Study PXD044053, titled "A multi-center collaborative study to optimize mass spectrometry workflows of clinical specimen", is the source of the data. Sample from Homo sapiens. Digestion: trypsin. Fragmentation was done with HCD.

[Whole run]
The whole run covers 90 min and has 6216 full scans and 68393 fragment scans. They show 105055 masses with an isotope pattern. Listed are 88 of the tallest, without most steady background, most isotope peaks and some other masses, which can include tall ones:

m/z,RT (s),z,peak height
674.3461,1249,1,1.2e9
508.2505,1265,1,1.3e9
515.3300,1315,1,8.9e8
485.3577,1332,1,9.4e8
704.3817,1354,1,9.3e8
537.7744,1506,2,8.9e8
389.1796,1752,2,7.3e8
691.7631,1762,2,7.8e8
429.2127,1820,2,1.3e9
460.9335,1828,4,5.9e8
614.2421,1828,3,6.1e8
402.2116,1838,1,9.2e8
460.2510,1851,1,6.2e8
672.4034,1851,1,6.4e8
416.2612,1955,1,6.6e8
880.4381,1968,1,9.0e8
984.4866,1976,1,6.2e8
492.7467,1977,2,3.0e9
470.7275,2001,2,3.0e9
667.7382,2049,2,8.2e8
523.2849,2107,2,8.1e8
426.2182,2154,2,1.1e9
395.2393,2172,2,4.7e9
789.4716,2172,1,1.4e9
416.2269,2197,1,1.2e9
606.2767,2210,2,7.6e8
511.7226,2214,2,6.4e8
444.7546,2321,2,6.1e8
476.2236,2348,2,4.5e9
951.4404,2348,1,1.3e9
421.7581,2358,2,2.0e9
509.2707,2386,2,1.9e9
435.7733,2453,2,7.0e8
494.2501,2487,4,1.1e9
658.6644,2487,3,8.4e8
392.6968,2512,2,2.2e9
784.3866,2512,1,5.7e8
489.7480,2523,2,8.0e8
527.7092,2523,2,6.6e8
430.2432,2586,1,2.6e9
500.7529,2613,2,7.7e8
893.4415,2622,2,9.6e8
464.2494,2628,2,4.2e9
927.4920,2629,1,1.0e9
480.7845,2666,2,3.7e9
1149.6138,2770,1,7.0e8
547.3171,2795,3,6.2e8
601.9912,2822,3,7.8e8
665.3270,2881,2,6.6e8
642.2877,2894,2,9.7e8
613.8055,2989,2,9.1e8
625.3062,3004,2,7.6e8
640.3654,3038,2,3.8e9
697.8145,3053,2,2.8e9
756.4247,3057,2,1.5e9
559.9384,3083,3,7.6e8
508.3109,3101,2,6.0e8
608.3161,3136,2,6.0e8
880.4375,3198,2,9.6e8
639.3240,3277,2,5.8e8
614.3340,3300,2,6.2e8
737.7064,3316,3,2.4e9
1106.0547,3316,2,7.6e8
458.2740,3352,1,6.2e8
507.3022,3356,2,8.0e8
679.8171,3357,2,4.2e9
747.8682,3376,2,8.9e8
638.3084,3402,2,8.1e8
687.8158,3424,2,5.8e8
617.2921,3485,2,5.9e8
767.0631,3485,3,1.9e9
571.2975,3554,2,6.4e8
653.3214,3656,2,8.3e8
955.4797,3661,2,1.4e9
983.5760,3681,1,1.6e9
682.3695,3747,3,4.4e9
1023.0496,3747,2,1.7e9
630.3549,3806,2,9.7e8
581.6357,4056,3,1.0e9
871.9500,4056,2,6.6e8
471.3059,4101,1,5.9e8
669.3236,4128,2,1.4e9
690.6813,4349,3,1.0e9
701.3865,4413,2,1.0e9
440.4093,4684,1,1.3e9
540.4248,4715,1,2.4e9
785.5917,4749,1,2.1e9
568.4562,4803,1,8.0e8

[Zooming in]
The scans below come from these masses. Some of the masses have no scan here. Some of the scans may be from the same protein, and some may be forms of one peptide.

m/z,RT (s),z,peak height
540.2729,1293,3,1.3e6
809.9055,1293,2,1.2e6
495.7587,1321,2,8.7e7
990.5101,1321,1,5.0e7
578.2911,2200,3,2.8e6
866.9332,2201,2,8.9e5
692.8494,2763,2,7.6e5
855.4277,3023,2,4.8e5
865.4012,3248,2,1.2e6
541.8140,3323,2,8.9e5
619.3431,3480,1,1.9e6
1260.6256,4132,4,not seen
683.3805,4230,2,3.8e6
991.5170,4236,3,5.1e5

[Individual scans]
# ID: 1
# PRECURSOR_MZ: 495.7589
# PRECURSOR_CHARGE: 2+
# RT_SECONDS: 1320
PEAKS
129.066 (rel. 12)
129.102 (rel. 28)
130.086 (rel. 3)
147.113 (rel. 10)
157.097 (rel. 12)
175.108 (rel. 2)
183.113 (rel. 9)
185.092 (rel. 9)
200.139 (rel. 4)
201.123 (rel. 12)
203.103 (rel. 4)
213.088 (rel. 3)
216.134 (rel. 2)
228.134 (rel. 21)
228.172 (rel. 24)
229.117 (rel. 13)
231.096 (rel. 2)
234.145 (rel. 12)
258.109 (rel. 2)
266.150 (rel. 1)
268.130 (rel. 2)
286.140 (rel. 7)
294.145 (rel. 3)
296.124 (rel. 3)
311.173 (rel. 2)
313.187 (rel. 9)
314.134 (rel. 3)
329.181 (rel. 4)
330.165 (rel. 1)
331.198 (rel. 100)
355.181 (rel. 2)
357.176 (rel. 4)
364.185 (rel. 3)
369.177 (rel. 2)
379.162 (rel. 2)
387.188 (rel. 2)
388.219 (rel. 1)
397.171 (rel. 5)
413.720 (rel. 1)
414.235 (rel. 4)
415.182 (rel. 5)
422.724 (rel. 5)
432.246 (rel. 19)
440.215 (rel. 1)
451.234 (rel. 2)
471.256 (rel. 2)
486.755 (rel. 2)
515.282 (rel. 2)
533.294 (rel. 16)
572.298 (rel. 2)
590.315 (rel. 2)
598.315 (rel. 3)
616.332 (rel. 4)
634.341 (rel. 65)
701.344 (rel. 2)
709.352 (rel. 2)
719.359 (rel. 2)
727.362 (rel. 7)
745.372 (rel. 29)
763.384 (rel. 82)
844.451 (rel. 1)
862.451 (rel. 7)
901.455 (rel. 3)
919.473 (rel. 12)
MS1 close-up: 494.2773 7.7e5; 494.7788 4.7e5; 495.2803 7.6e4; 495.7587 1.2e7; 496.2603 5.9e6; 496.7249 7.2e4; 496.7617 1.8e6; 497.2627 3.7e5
Suggested sequence: AGVETTTPSK
Certainty: very high, 99%
Alternative assignments: none
Annotation:
129.066  b2
129.102  y1-H2O
130.086  y1-NH3
147.113  y1
157.097  internal GV
175.108  internal TT-CO
185.092  internal PS
200.139  a3
201.123  internal VE-CO
203.103  internal TT
213.088  internal ET-H2O
216.134  y2-H2O
228.134  b3
229.117  internal VE
231.096  internal ET
234.145  y2
268.130  internal GVE-H2O
286.140  internal GVE
313.187  y3-H2O
329.181  a4
330.165  internal VET
331.198  y3
357.176  b4
387.188  internal GVET
414.235  y4-H2O
422.724  y8-H2O++
432.246  y4
440.215  b5-H2O
451.234  y9-H2O++
486.755  p-H2O++
515.282  y5-H2O
533.294  y5
616.332  y6-H2O
634.341  y6
745.372  y7-H2O
763.384  y7
862.451  y8
901.455  y9-H2O
919.473  y9

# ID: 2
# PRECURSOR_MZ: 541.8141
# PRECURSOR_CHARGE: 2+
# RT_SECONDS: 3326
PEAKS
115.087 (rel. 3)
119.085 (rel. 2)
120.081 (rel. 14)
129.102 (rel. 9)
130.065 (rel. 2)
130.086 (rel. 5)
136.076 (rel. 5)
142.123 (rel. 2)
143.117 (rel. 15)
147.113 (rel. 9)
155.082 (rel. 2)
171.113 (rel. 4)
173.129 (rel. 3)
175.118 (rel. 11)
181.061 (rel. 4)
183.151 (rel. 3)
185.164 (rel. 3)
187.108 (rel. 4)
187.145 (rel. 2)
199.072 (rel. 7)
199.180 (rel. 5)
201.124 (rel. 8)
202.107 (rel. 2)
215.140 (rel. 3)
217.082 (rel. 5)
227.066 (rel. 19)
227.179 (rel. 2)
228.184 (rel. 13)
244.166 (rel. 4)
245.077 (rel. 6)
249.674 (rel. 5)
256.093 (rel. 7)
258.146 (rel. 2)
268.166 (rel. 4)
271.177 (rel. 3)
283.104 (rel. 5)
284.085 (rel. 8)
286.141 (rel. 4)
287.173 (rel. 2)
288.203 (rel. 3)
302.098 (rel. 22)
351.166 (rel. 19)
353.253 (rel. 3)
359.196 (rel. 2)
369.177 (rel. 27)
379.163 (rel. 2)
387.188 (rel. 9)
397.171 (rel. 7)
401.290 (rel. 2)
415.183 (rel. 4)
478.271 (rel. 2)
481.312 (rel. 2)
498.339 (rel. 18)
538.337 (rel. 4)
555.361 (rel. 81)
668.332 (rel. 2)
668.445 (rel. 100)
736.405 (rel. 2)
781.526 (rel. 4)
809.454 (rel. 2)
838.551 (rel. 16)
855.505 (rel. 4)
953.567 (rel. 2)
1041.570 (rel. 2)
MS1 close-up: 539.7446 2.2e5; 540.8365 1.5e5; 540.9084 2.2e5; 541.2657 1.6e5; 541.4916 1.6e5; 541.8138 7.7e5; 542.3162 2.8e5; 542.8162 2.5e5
Suggested sequence: EDGILGPIIR
Certainty: very high, 99%
Alternative assignments: none
Annotation:
143.117  internal GI-CO
155.082  internal GP
171.113  internal GI
175.118  y1
217.082  a2
227.066  b2-H2O
245.077  b2
268.166  internal LGP
271.177  y2-NH3
284.085  b3-H2O
286.141  internal DGI
288.203  y2
302.098  b3
387.188  a4
397.171  b4-H2O
401.290  y3
415.183  b4
481.312  y4-NH3
498.339  y4
538.337  y5-NH3
555.361  y5
668.445  y6
781.526  y7
838.551  y8
953.567  y9

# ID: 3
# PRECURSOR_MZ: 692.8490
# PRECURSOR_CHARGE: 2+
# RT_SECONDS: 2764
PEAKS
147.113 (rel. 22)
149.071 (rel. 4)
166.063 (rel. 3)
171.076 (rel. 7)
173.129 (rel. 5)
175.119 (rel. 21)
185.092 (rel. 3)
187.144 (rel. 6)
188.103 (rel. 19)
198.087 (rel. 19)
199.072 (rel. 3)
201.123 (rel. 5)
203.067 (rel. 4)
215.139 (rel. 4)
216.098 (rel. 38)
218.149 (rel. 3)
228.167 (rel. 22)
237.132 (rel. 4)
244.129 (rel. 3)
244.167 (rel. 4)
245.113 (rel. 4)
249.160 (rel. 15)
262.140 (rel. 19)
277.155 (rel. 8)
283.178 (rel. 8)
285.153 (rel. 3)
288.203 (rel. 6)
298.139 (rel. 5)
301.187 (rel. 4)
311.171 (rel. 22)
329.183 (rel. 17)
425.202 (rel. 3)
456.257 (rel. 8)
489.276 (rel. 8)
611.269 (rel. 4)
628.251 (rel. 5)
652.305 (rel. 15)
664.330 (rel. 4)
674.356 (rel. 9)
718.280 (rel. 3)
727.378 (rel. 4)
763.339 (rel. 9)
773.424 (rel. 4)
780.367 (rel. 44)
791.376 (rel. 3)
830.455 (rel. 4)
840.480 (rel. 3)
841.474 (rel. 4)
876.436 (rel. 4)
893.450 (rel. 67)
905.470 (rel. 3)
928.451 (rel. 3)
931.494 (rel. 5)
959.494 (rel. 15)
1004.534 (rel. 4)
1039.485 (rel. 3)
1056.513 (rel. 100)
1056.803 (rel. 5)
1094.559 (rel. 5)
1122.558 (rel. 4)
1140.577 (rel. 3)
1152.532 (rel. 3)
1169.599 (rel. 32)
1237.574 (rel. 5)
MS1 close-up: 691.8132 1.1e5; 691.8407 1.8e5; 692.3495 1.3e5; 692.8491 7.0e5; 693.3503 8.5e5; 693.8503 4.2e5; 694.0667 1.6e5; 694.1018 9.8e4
Suggested sequence: NTLYLQM[Dioxidation]NSLR
Certainty: high, 90%
Alternative assignments: none
Annotation:
173.129  internal SL-CO
175.119  y1
187.144  internal TL-CO
188.103  a2
198.087  b2-H2O
199.072  b2-NH3
201.123  internal SL
215.139  internal TL
216.098  b2
249.160  internal LY-CO
277.155  internal LY
288.203  y2
301.187  a3
311.171  b3-H2O
329.183  b3
489.276  y4
652.305  y5
763.339  y6-NH3
780.367  y6
893.450  y7
1039.485  y8-NH3
1056.513  y8
1169.599  y9

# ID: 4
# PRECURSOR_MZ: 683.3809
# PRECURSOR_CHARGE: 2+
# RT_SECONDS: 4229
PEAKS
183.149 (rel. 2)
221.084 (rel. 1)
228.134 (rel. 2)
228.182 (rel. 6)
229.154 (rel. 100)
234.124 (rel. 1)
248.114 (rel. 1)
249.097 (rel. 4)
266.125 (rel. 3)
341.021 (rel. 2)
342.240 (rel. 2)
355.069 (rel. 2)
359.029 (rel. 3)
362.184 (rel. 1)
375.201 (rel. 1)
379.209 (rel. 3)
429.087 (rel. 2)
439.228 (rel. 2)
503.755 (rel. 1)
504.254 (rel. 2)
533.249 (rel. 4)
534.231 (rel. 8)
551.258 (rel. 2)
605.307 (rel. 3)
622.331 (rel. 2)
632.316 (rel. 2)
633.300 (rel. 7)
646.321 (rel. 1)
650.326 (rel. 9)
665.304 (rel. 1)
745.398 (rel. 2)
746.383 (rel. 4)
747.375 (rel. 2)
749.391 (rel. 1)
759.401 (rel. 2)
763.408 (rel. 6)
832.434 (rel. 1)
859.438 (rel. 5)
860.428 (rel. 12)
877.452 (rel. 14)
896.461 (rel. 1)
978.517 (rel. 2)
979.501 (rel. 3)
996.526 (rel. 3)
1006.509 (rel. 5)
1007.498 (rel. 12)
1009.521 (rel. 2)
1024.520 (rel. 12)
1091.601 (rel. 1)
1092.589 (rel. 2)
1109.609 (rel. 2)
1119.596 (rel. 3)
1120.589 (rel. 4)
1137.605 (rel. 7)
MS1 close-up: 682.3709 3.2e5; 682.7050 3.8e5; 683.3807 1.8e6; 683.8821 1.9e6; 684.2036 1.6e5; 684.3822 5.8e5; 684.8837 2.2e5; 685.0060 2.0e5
Suggested sequence: QHLGDVLNFLPL
Certainty: very high, 99%
Alternative assignments: none
Annotation:
228.134  internal LN
229.154  y2
248.114  b2-H2O
249.097  b2-NH3
266.125  b2
342.240  y3
362.184  b3-NH3
375.201  internal LNF
379.209  b3
439.228  b8++
503.755  b9-H2O++
504.254  b9-NH3++
533.249  b5-H2O
534.231  b5-NH3
551.258  b5
622.331  a6
632.316  b6-H2O
633.300  b6-NH3
650.326  b6
745.398  b7-H2O
746.383  b7-NH3
763.408  b7
859.438  b8-H2O
860.428  b8-NH3
877.452  b8
996.526  a9
1006.509  b9-H2O
1007.498  b9-NH3
1024.520  b9
1109.609  a10
1119.596  b10-H2O
1137.605  b10

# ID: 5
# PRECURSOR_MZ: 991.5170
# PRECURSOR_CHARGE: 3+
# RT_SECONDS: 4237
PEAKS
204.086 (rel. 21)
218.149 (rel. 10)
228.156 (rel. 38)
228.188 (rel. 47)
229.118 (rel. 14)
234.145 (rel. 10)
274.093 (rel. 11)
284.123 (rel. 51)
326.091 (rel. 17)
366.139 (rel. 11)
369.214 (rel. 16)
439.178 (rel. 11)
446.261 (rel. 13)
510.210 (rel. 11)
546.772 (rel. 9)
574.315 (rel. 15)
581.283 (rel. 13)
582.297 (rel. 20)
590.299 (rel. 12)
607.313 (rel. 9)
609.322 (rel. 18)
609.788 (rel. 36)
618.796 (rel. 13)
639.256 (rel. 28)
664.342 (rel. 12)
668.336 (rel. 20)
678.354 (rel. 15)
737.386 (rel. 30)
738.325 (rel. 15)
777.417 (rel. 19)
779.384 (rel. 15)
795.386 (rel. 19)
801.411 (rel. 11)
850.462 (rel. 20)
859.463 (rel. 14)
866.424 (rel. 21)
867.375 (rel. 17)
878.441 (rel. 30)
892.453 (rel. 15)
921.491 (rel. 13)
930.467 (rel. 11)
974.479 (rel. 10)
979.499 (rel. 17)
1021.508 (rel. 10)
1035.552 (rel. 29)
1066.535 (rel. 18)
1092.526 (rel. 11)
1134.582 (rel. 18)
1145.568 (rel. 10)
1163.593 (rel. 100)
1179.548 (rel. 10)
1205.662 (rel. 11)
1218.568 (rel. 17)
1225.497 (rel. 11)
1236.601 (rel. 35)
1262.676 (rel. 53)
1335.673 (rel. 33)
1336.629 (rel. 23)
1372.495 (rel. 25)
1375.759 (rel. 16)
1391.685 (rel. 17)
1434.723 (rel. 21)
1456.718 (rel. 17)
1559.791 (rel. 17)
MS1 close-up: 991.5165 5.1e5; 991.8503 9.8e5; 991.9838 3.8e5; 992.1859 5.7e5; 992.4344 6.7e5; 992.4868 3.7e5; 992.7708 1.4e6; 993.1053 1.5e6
Suggested sequence: ELNHLAVDEASGVVYLGAVNALYQLDAK
Certainty: very high, 98%
Alternative assignments: none
Annotation:
218.149  y2
446.261  y4
546.772  b10++
574.315  y5
581.283  b11-H2O++
590.299  b5-NH3
607.313  b5
609.788  b12-H2O++
618.796  b12++
668.336  b13++
678.354  b6
737.386  y6
777.417  b7
850.462  y7
892.453  b8
921.491  y8
1021.508  b9
1035.552  y9
1092.526  b10
1179.548  b11
1205.662  y11
1218.568  b12-H2O
1236.601  b12
1262.676  y12
1335.673  b13
1375.759  y13
1434.723  b14

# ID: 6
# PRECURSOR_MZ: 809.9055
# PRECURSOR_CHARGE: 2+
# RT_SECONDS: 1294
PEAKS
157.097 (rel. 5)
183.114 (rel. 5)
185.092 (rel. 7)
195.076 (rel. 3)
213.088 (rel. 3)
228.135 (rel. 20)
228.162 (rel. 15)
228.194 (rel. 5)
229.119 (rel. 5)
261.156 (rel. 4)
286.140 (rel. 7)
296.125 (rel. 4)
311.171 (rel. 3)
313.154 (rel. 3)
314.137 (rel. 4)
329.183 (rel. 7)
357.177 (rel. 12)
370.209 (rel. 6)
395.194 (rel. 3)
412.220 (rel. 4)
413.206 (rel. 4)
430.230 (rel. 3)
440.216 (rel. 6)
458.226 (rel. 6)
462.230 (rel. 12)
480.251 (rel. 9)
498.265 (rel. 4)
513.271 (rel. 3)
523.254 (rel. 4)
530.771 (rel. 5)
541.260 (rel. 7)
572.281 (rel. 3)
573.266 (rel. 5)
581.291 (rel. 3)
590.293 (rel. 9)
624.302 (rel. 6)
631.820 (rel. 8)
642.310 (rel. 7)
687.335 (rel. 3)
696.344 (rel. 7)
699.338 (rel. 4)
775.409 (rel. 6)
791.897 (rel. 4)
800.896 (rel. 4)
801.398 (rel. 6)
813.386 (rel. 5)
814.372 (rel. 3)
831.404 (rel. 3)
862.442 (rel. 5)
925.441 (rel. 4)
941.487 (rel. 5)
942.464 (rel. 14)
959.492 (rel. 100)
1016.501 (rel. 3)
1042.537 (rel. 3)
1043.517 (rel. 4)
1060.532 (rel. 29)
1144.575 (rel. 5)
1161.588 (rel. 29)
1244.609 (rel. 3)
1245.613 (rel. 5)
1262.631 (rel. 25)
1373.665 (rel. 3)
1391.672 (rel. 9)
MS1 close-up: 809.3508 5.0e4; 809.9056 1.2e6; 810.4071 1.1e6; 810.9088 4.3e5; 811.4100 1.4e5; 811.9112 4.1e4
Against scan 1, this peptide measures about 628.29 Da heavier. The peaks in common include that scan's b3 and b4. Shifted by that mass: scan 1's y1 to 775.409 (y6 here), y2 to 862.442 (y7 here), y3 to 959.492 (y8 here), y4 to 1060.532 (y9 here), y5 to 1161.588 (y10 here).
Suggested sequence: AGVETTTPSK[Carbamidomethyl]QSNNK
Certainty: high, 90%
Alternative assignments: none
Annotation:
157.097  internal GV
185.092  internal PS
228.135  b3
229.119  internal VE
261.156  y2
286.140  internal GVE
329.183  a4
357.177  b4
370.209  internal PSK[Carbamidomethyl]
430.230  a5
440.216  b5-H2O
458.226  b5
462.230  y4
480.251  y8++
498.265  internal PSK[Carbamidomethyl]Q
530.771  y9++
541.260  b6-H2O
572.281  y5-H2O
573.266  y5-NH3
581.291  y10++
590.293  y5
631.820  y11++
642.310  b7-H2O
687.335  y12-H2O++
696.344  y12++
699.338  internal PSK[Carbamidomethyl]QSN
775.409  y6
800.896  p-H2O++
801.398  p-NH3++
862.442  y7
941.487  y8-H2O
942.464  y8-NH3
959.492  y8
1042.537  y9-H2O
1043.517  y9-NH3
1060.532  y9
1144.575  y10-NH3
1161.588  y10
1244.609  b12
1245.613  y11-NH3
1262.631  y11
1373.665  y12-H2O
1391.672  y12

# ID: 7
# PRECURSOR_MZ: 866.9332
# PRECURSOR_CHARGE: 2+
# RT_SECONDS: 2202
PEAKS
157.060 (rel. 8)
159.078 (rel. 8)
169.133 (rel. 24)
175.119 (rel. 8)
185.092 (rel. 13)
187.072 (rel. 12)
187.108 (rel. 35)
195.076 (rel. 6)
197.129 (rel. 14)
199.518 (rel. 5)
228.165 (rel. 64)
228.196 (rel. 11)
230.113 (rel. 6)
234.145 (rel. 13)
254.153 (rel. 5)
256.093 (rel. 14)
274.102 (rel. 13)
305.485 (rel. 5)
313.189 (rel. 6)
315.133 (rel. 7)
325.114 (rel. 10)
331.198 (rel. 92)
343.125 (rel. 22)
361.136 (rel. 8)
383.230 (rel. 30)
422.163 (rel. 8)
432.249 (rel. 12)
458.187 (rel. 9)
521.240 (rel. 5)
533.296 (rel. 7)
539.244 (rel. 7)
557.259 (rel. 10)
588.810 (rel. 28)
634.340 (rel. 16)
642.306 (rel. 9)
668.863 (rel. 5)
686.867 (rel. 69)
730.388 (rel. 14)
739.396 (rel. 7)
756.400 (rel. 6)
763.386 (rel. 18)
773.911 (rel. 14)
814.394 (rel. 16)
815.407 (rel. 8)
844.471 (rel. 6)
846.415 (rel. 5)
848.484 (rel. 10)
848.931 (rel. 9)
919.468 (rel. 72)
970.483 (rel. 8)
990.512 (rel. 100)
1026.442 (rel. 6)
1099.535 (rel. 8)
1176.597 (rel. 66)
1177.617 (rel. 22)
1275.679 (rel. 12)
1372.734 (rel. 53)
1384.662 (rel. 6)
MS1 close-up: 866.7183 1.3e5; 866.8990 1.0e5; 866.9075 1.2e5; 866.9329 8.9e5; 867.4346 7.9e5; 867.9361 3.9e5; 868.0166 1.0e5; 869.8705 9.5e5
Against scan 1, the neutral mass is about 742.35 Da heavier. The peaks in common include that scan's y2, y3, y4, y5, y6, y7 and y9. Shifted by that mass: that scan's b3 to 970.483 (b10 here), b4 to 1099.535 (b11 here).
Suggested sequence: ADSSPVK[Carboxymethyl]AGVETTTPSK
Certainty: moderate, 75%
Alternative assignments: other - very low, 25%
Annotation:
159.078  a2
169.133  internal PV-CO
185.092  internal SP
187.072  b2
197.129  internal PV
234.145  y2
256.093  b3-H2O
274.102  b3
313.189  y3-H2O
331.198  y3
343.125  b4-H2O
361.136  b4
383.230  internal PVK[Carboxymethyl]
432.249  y4
458.187  b5
533.296  y5
539.244  b6-H2O
557.259  b6
588.810  y11++
634.340  y6
642.306  b13-H2O++
686.867  y13++
730.388  y14++
763.386  y7
773.911  y15++
814.394  b8
919.468  y9
970.483  b10
990.512  y10
1099.535  b11
1176.597  y11
1275.679  y12
1372.734  y13
1384.662  b14-H2O

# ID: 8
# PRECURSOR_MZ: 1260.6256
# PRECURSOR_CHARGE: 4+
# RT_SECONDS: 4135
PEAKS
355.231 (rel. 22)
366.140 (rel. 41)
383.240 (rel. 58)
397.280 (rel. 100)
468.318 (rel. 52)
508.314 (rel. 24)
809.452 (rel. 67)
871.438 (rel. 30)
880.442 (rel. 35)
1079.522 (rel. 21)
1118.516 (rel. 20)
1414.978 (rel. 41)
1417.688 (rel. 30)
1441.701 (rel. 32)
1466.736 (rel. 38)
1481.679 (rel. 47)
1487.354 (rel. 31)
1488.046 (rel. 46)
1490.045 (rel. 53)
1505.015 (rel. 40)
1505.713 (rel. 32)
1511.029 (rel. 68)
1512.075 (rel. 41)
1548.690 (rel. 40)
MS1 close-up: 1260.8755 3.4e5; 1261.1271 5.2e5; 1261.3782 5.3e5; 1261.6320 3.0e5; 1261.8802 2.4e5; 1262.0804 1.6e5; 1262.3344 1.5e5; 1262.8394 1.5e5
Suggested sequence: unknown

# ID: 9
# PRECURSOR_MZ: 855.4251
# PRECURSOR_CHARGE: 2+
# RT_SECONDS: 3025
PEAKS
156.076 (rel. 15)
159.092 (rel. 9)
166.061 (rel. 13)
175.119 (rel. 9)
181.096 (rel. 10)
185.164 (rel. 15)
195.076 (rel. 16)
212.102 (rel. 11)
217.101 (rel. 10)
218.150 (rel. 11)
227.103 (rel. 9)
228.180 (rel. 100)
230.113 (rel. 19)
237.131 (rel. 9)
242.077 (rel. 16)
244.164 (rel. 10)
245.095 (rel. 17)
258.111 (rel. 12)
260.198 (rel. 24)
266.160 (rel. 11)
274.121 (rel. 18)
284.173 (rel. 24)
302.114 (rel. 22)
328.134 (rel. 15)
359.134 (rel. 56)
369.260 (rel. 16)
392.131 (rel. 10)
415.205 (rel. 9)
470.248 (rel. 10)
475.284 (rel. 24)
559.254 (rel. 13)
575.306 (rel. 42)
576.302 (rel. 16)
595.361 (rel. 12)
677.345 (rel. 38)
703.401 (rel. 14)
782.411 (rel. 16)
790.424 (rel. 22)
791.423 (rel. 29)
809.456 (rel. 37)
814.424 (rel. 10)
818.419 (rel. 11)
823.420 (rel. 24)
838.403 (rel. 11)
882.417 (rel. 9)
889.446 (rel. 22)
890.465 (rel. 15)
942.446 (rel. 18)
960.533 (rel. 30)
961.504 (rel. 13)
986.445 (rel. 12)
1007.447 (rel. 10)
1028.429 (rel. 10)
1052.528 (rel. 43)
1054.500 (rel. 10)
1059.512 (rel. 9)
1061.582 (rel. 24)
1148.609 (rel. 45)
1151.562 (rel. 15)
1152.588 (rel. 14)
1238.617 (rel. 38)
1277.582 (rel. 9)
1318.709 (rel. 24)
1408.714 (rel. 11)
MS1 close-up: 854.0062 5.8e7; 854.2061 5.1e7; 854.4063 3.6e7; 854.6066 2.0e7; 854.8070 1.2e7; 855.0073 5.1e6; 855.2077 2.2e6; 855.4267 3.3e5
Suggested sequence: M[Oxidation]PM[Oxidation]GLSTGIISDSQIK
Certainty: very high, 99%
Alternative assignments: none
Annotation:
181.096  b2-CH4SO
217.101  a2
245.095  b2
260.198  y2
302.114  internal PM[Oxidation]G
328.134  b3-CH4SO
392.131  b3
475.284  y4
677.345  y6
790.424  y7
823.420  p-CH4SO++
960.533  y9
1061.582  y10
1148.609  y11
1318.709  y13

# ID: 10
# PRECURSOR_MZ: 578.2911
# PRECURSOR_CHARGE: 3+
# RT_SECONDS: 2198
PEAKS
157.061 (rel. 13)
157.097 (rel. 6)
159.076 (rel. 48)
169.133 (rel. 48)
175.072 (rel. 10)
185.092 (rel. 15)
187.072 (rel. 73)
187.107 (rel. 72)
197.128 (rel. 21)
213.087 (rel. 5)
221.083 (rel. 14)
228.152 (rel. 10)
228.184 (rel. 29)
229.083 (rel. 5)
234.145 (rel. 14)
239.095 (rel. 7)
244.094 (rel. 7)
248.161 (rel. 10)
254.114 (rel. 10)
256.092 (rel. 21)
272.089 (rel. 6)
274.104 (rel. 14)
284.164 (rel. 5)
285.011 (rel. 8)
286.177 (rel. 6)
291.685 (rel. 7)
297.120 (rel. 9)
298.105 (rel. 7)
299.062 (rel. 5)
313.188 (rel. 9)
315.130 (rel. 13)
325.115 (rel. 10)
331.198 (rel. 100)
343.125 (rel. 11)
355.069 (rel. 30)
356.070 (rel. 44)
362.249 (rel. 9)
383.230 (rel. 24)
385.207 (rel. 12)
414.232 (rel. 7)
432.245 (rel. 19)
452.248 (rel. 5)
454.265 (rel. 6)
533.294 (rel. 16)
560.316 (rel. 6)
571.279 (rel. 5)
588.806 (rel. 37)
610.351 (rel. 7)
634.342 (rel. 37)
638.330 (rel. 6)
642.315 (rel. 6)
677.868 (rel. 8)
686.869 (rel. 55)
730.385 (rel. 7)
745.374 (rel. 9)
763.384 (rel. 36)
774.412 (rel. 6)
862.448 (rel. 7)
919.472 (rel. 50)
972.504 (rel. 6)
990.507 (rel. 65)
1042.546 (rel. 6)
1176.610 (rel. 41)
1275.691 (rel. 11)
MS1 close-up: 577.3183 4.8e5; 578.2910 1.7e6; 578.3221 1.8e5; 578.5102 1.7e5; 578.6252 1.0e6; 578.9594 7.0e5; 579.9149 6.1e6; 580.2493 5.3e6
Relative to scan 1, this peptide measures about 742.35 Da heavier. The peaks in common include that scan's y2, y3, y4, y5, y6, y7, y8 and y9.
Suggested sequence: ADSSPVK[Carboxymethyl]AGVETTTPSK
Certainty: moderate, 75%
Alternative assignments: other - very low, 25%
Annotation:
157.061  internal SS-H2O
157.097  y3-H2O++
159.076  a2
169.133  internal PV-CO
175.072  internal SS
185.092  internal SP
187.072  b2
197.128  internal PV
234.145  y2
256.092  b3-H2O
274.104  b3
286.177  internal VK[Carboxymethyl]
313.188  y3-H2O
331.198  y3
343.125  b4-H2O
383.230  internal PVK[Carboxymethyl]
414.232  y4-H2O
432.245  y4
454.265  internal PVK[Carboxymethyl]A
533.294  y5
588.806  y11++
634.342  y6
642.315  b13-H2O++
677.868  y13-H2O++
686.869  y13++
730.385  y14++
745.374  y7-H2O
763.384  y7
862.448  y8
919.472  y9
972.504  y10-H2O
990.507  y10
1176.610  y11
1275.691  y12

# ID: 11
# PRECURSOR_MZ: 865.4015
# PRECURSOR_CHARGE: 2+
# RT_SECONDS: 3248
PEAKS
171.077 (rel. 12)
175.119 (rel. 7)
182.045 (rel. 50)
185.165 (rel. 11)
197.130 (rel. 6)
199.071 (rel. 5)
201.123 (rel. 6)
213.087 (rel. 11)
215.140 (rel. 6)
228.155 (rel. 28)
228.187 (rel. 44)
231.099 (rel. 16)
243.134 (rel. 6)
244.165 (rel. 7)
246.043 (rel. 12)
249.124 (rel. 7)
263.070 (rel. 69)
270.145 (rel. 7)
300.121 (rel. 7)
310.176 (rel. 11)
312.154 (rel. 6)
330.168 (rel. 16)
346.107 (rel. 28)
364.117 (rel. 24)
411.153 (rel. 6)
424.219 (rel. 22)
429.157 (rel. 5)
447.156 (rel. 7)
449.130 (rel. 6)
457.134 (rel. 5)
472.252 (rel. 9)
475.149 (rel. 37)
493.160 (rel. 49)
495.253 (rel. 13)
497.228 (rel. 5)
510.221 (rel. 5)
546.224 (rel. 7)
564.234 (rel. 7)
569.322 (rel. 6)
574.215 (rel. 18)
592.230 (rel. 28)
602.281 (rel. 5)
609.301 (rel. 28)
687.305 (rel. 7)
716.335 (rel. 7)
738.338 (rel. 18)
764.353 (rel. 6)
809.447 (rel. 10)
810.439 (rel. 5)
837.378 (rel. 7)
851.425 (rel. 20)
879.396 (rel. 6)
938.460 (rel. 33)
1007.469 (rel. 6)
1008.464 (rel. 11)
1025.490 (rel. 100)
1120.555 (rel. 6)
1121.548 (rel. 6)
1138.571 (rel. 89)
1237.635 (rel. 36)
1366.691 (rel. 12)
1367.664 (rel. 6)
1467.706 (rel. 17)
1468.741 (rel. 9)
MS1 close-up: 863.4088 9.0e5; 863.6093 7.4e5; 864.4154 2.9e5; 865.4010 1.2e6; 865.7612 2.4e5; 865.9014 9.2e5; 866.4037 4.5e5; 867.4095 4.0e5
Suggested sequence: DM[Oxidation]TEVISSLENANYK
Certainty: very high, 99%
Alternative assignments: none
Annotation:
199.071  b2-CH4SO
201.123  internal IS
213.087  internal TE-H2O
215.140  internal LE-CO
231.099  internal TE
243.134  internal LE
263.070  b2
300.121  b3-CH4SO
310.176  y2
312.154  internal TEV-H2O
330.168  internal TEV
346.107  b3-H2O
364.117  b3
424.219  y3
475.149  b4-H2O
493.160  b4
495.253  y4
564.234  a5
574.215  b5-H2O
592.230  b5
609.301  y5
687.305  b6-H2O
738.338  y6
851.425  y7
938.460  y8
1007.469  y9-H2O
1008.464  y9-NH3
1025.490  y9
1120.555  y10-H2O
1121.548  y10-NH3
1138.571  y10
1237.635  y11
1366.691  y12

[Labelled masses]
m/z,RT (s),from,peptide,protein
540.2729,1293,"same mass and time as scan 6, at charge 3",AGVETTTPSK[Carbamidomethyl]QSNNK,IGLC2 (or a close relative)
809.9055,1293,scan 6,AGVETTTPSK[Carbamidomethyl]QSNNK,IGLC2 (or a close relative)
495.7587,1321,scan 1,AGVETTTPSK,IGLC2 (or a close relative)
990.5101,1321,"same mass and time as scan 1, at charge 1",AGVETTTPSK,IGLC2 (or a close relative)
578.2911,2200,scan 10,ADSSPVK[Carboxymethyl]AGVETTTPSK (uncertain),"IGLC2 (or a close relative), if the peptide is right"
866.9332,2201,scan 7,ADSSPVK[Carboxymethyl]AGVETTTPSK (uncertain),"IGLC2 (or a close relative), if the peptide is right"
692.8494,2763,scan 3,NTLYLQM[Dioxidation]NSLR,IGHV3-23 (or a close relative)
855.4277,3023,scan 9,M[Oxidation]PM[Oxidation]GLSTGIISDSQIK,F5
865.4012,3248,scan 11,DM[Oxidation]TEVISSLENANYK,C2
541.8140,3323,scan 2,EDGILGPIIR,F5
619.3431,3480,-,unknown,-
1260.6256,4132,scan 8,unknown,-
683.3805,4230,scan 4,QHLGDVLNFLPL,C2
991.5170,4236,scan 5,ELNHLAVDEASGVVYLGAVNALYQLDAK,PLXNB2

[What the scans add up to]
- Scans 1 and 6: 2 peptides of Immunoglobulin lambda constant 2 (IGLC2, P0DOY2). These scans cover residues 51-65 of its 106 residues. Each could also come from a close relative. Scans 7 and 10 may belong here too.
- Scans 2 and 9: 2 peptides of Coagulation factor V (F5, P12259). These scans cover residues 415-424 and 1909-1924 of its 2224 residues.
- Scans 4 and 11: 2 peptides of Complement C2 (C2, P06681). These scans cover residues 315-329 and 741-752 of its 752 residues.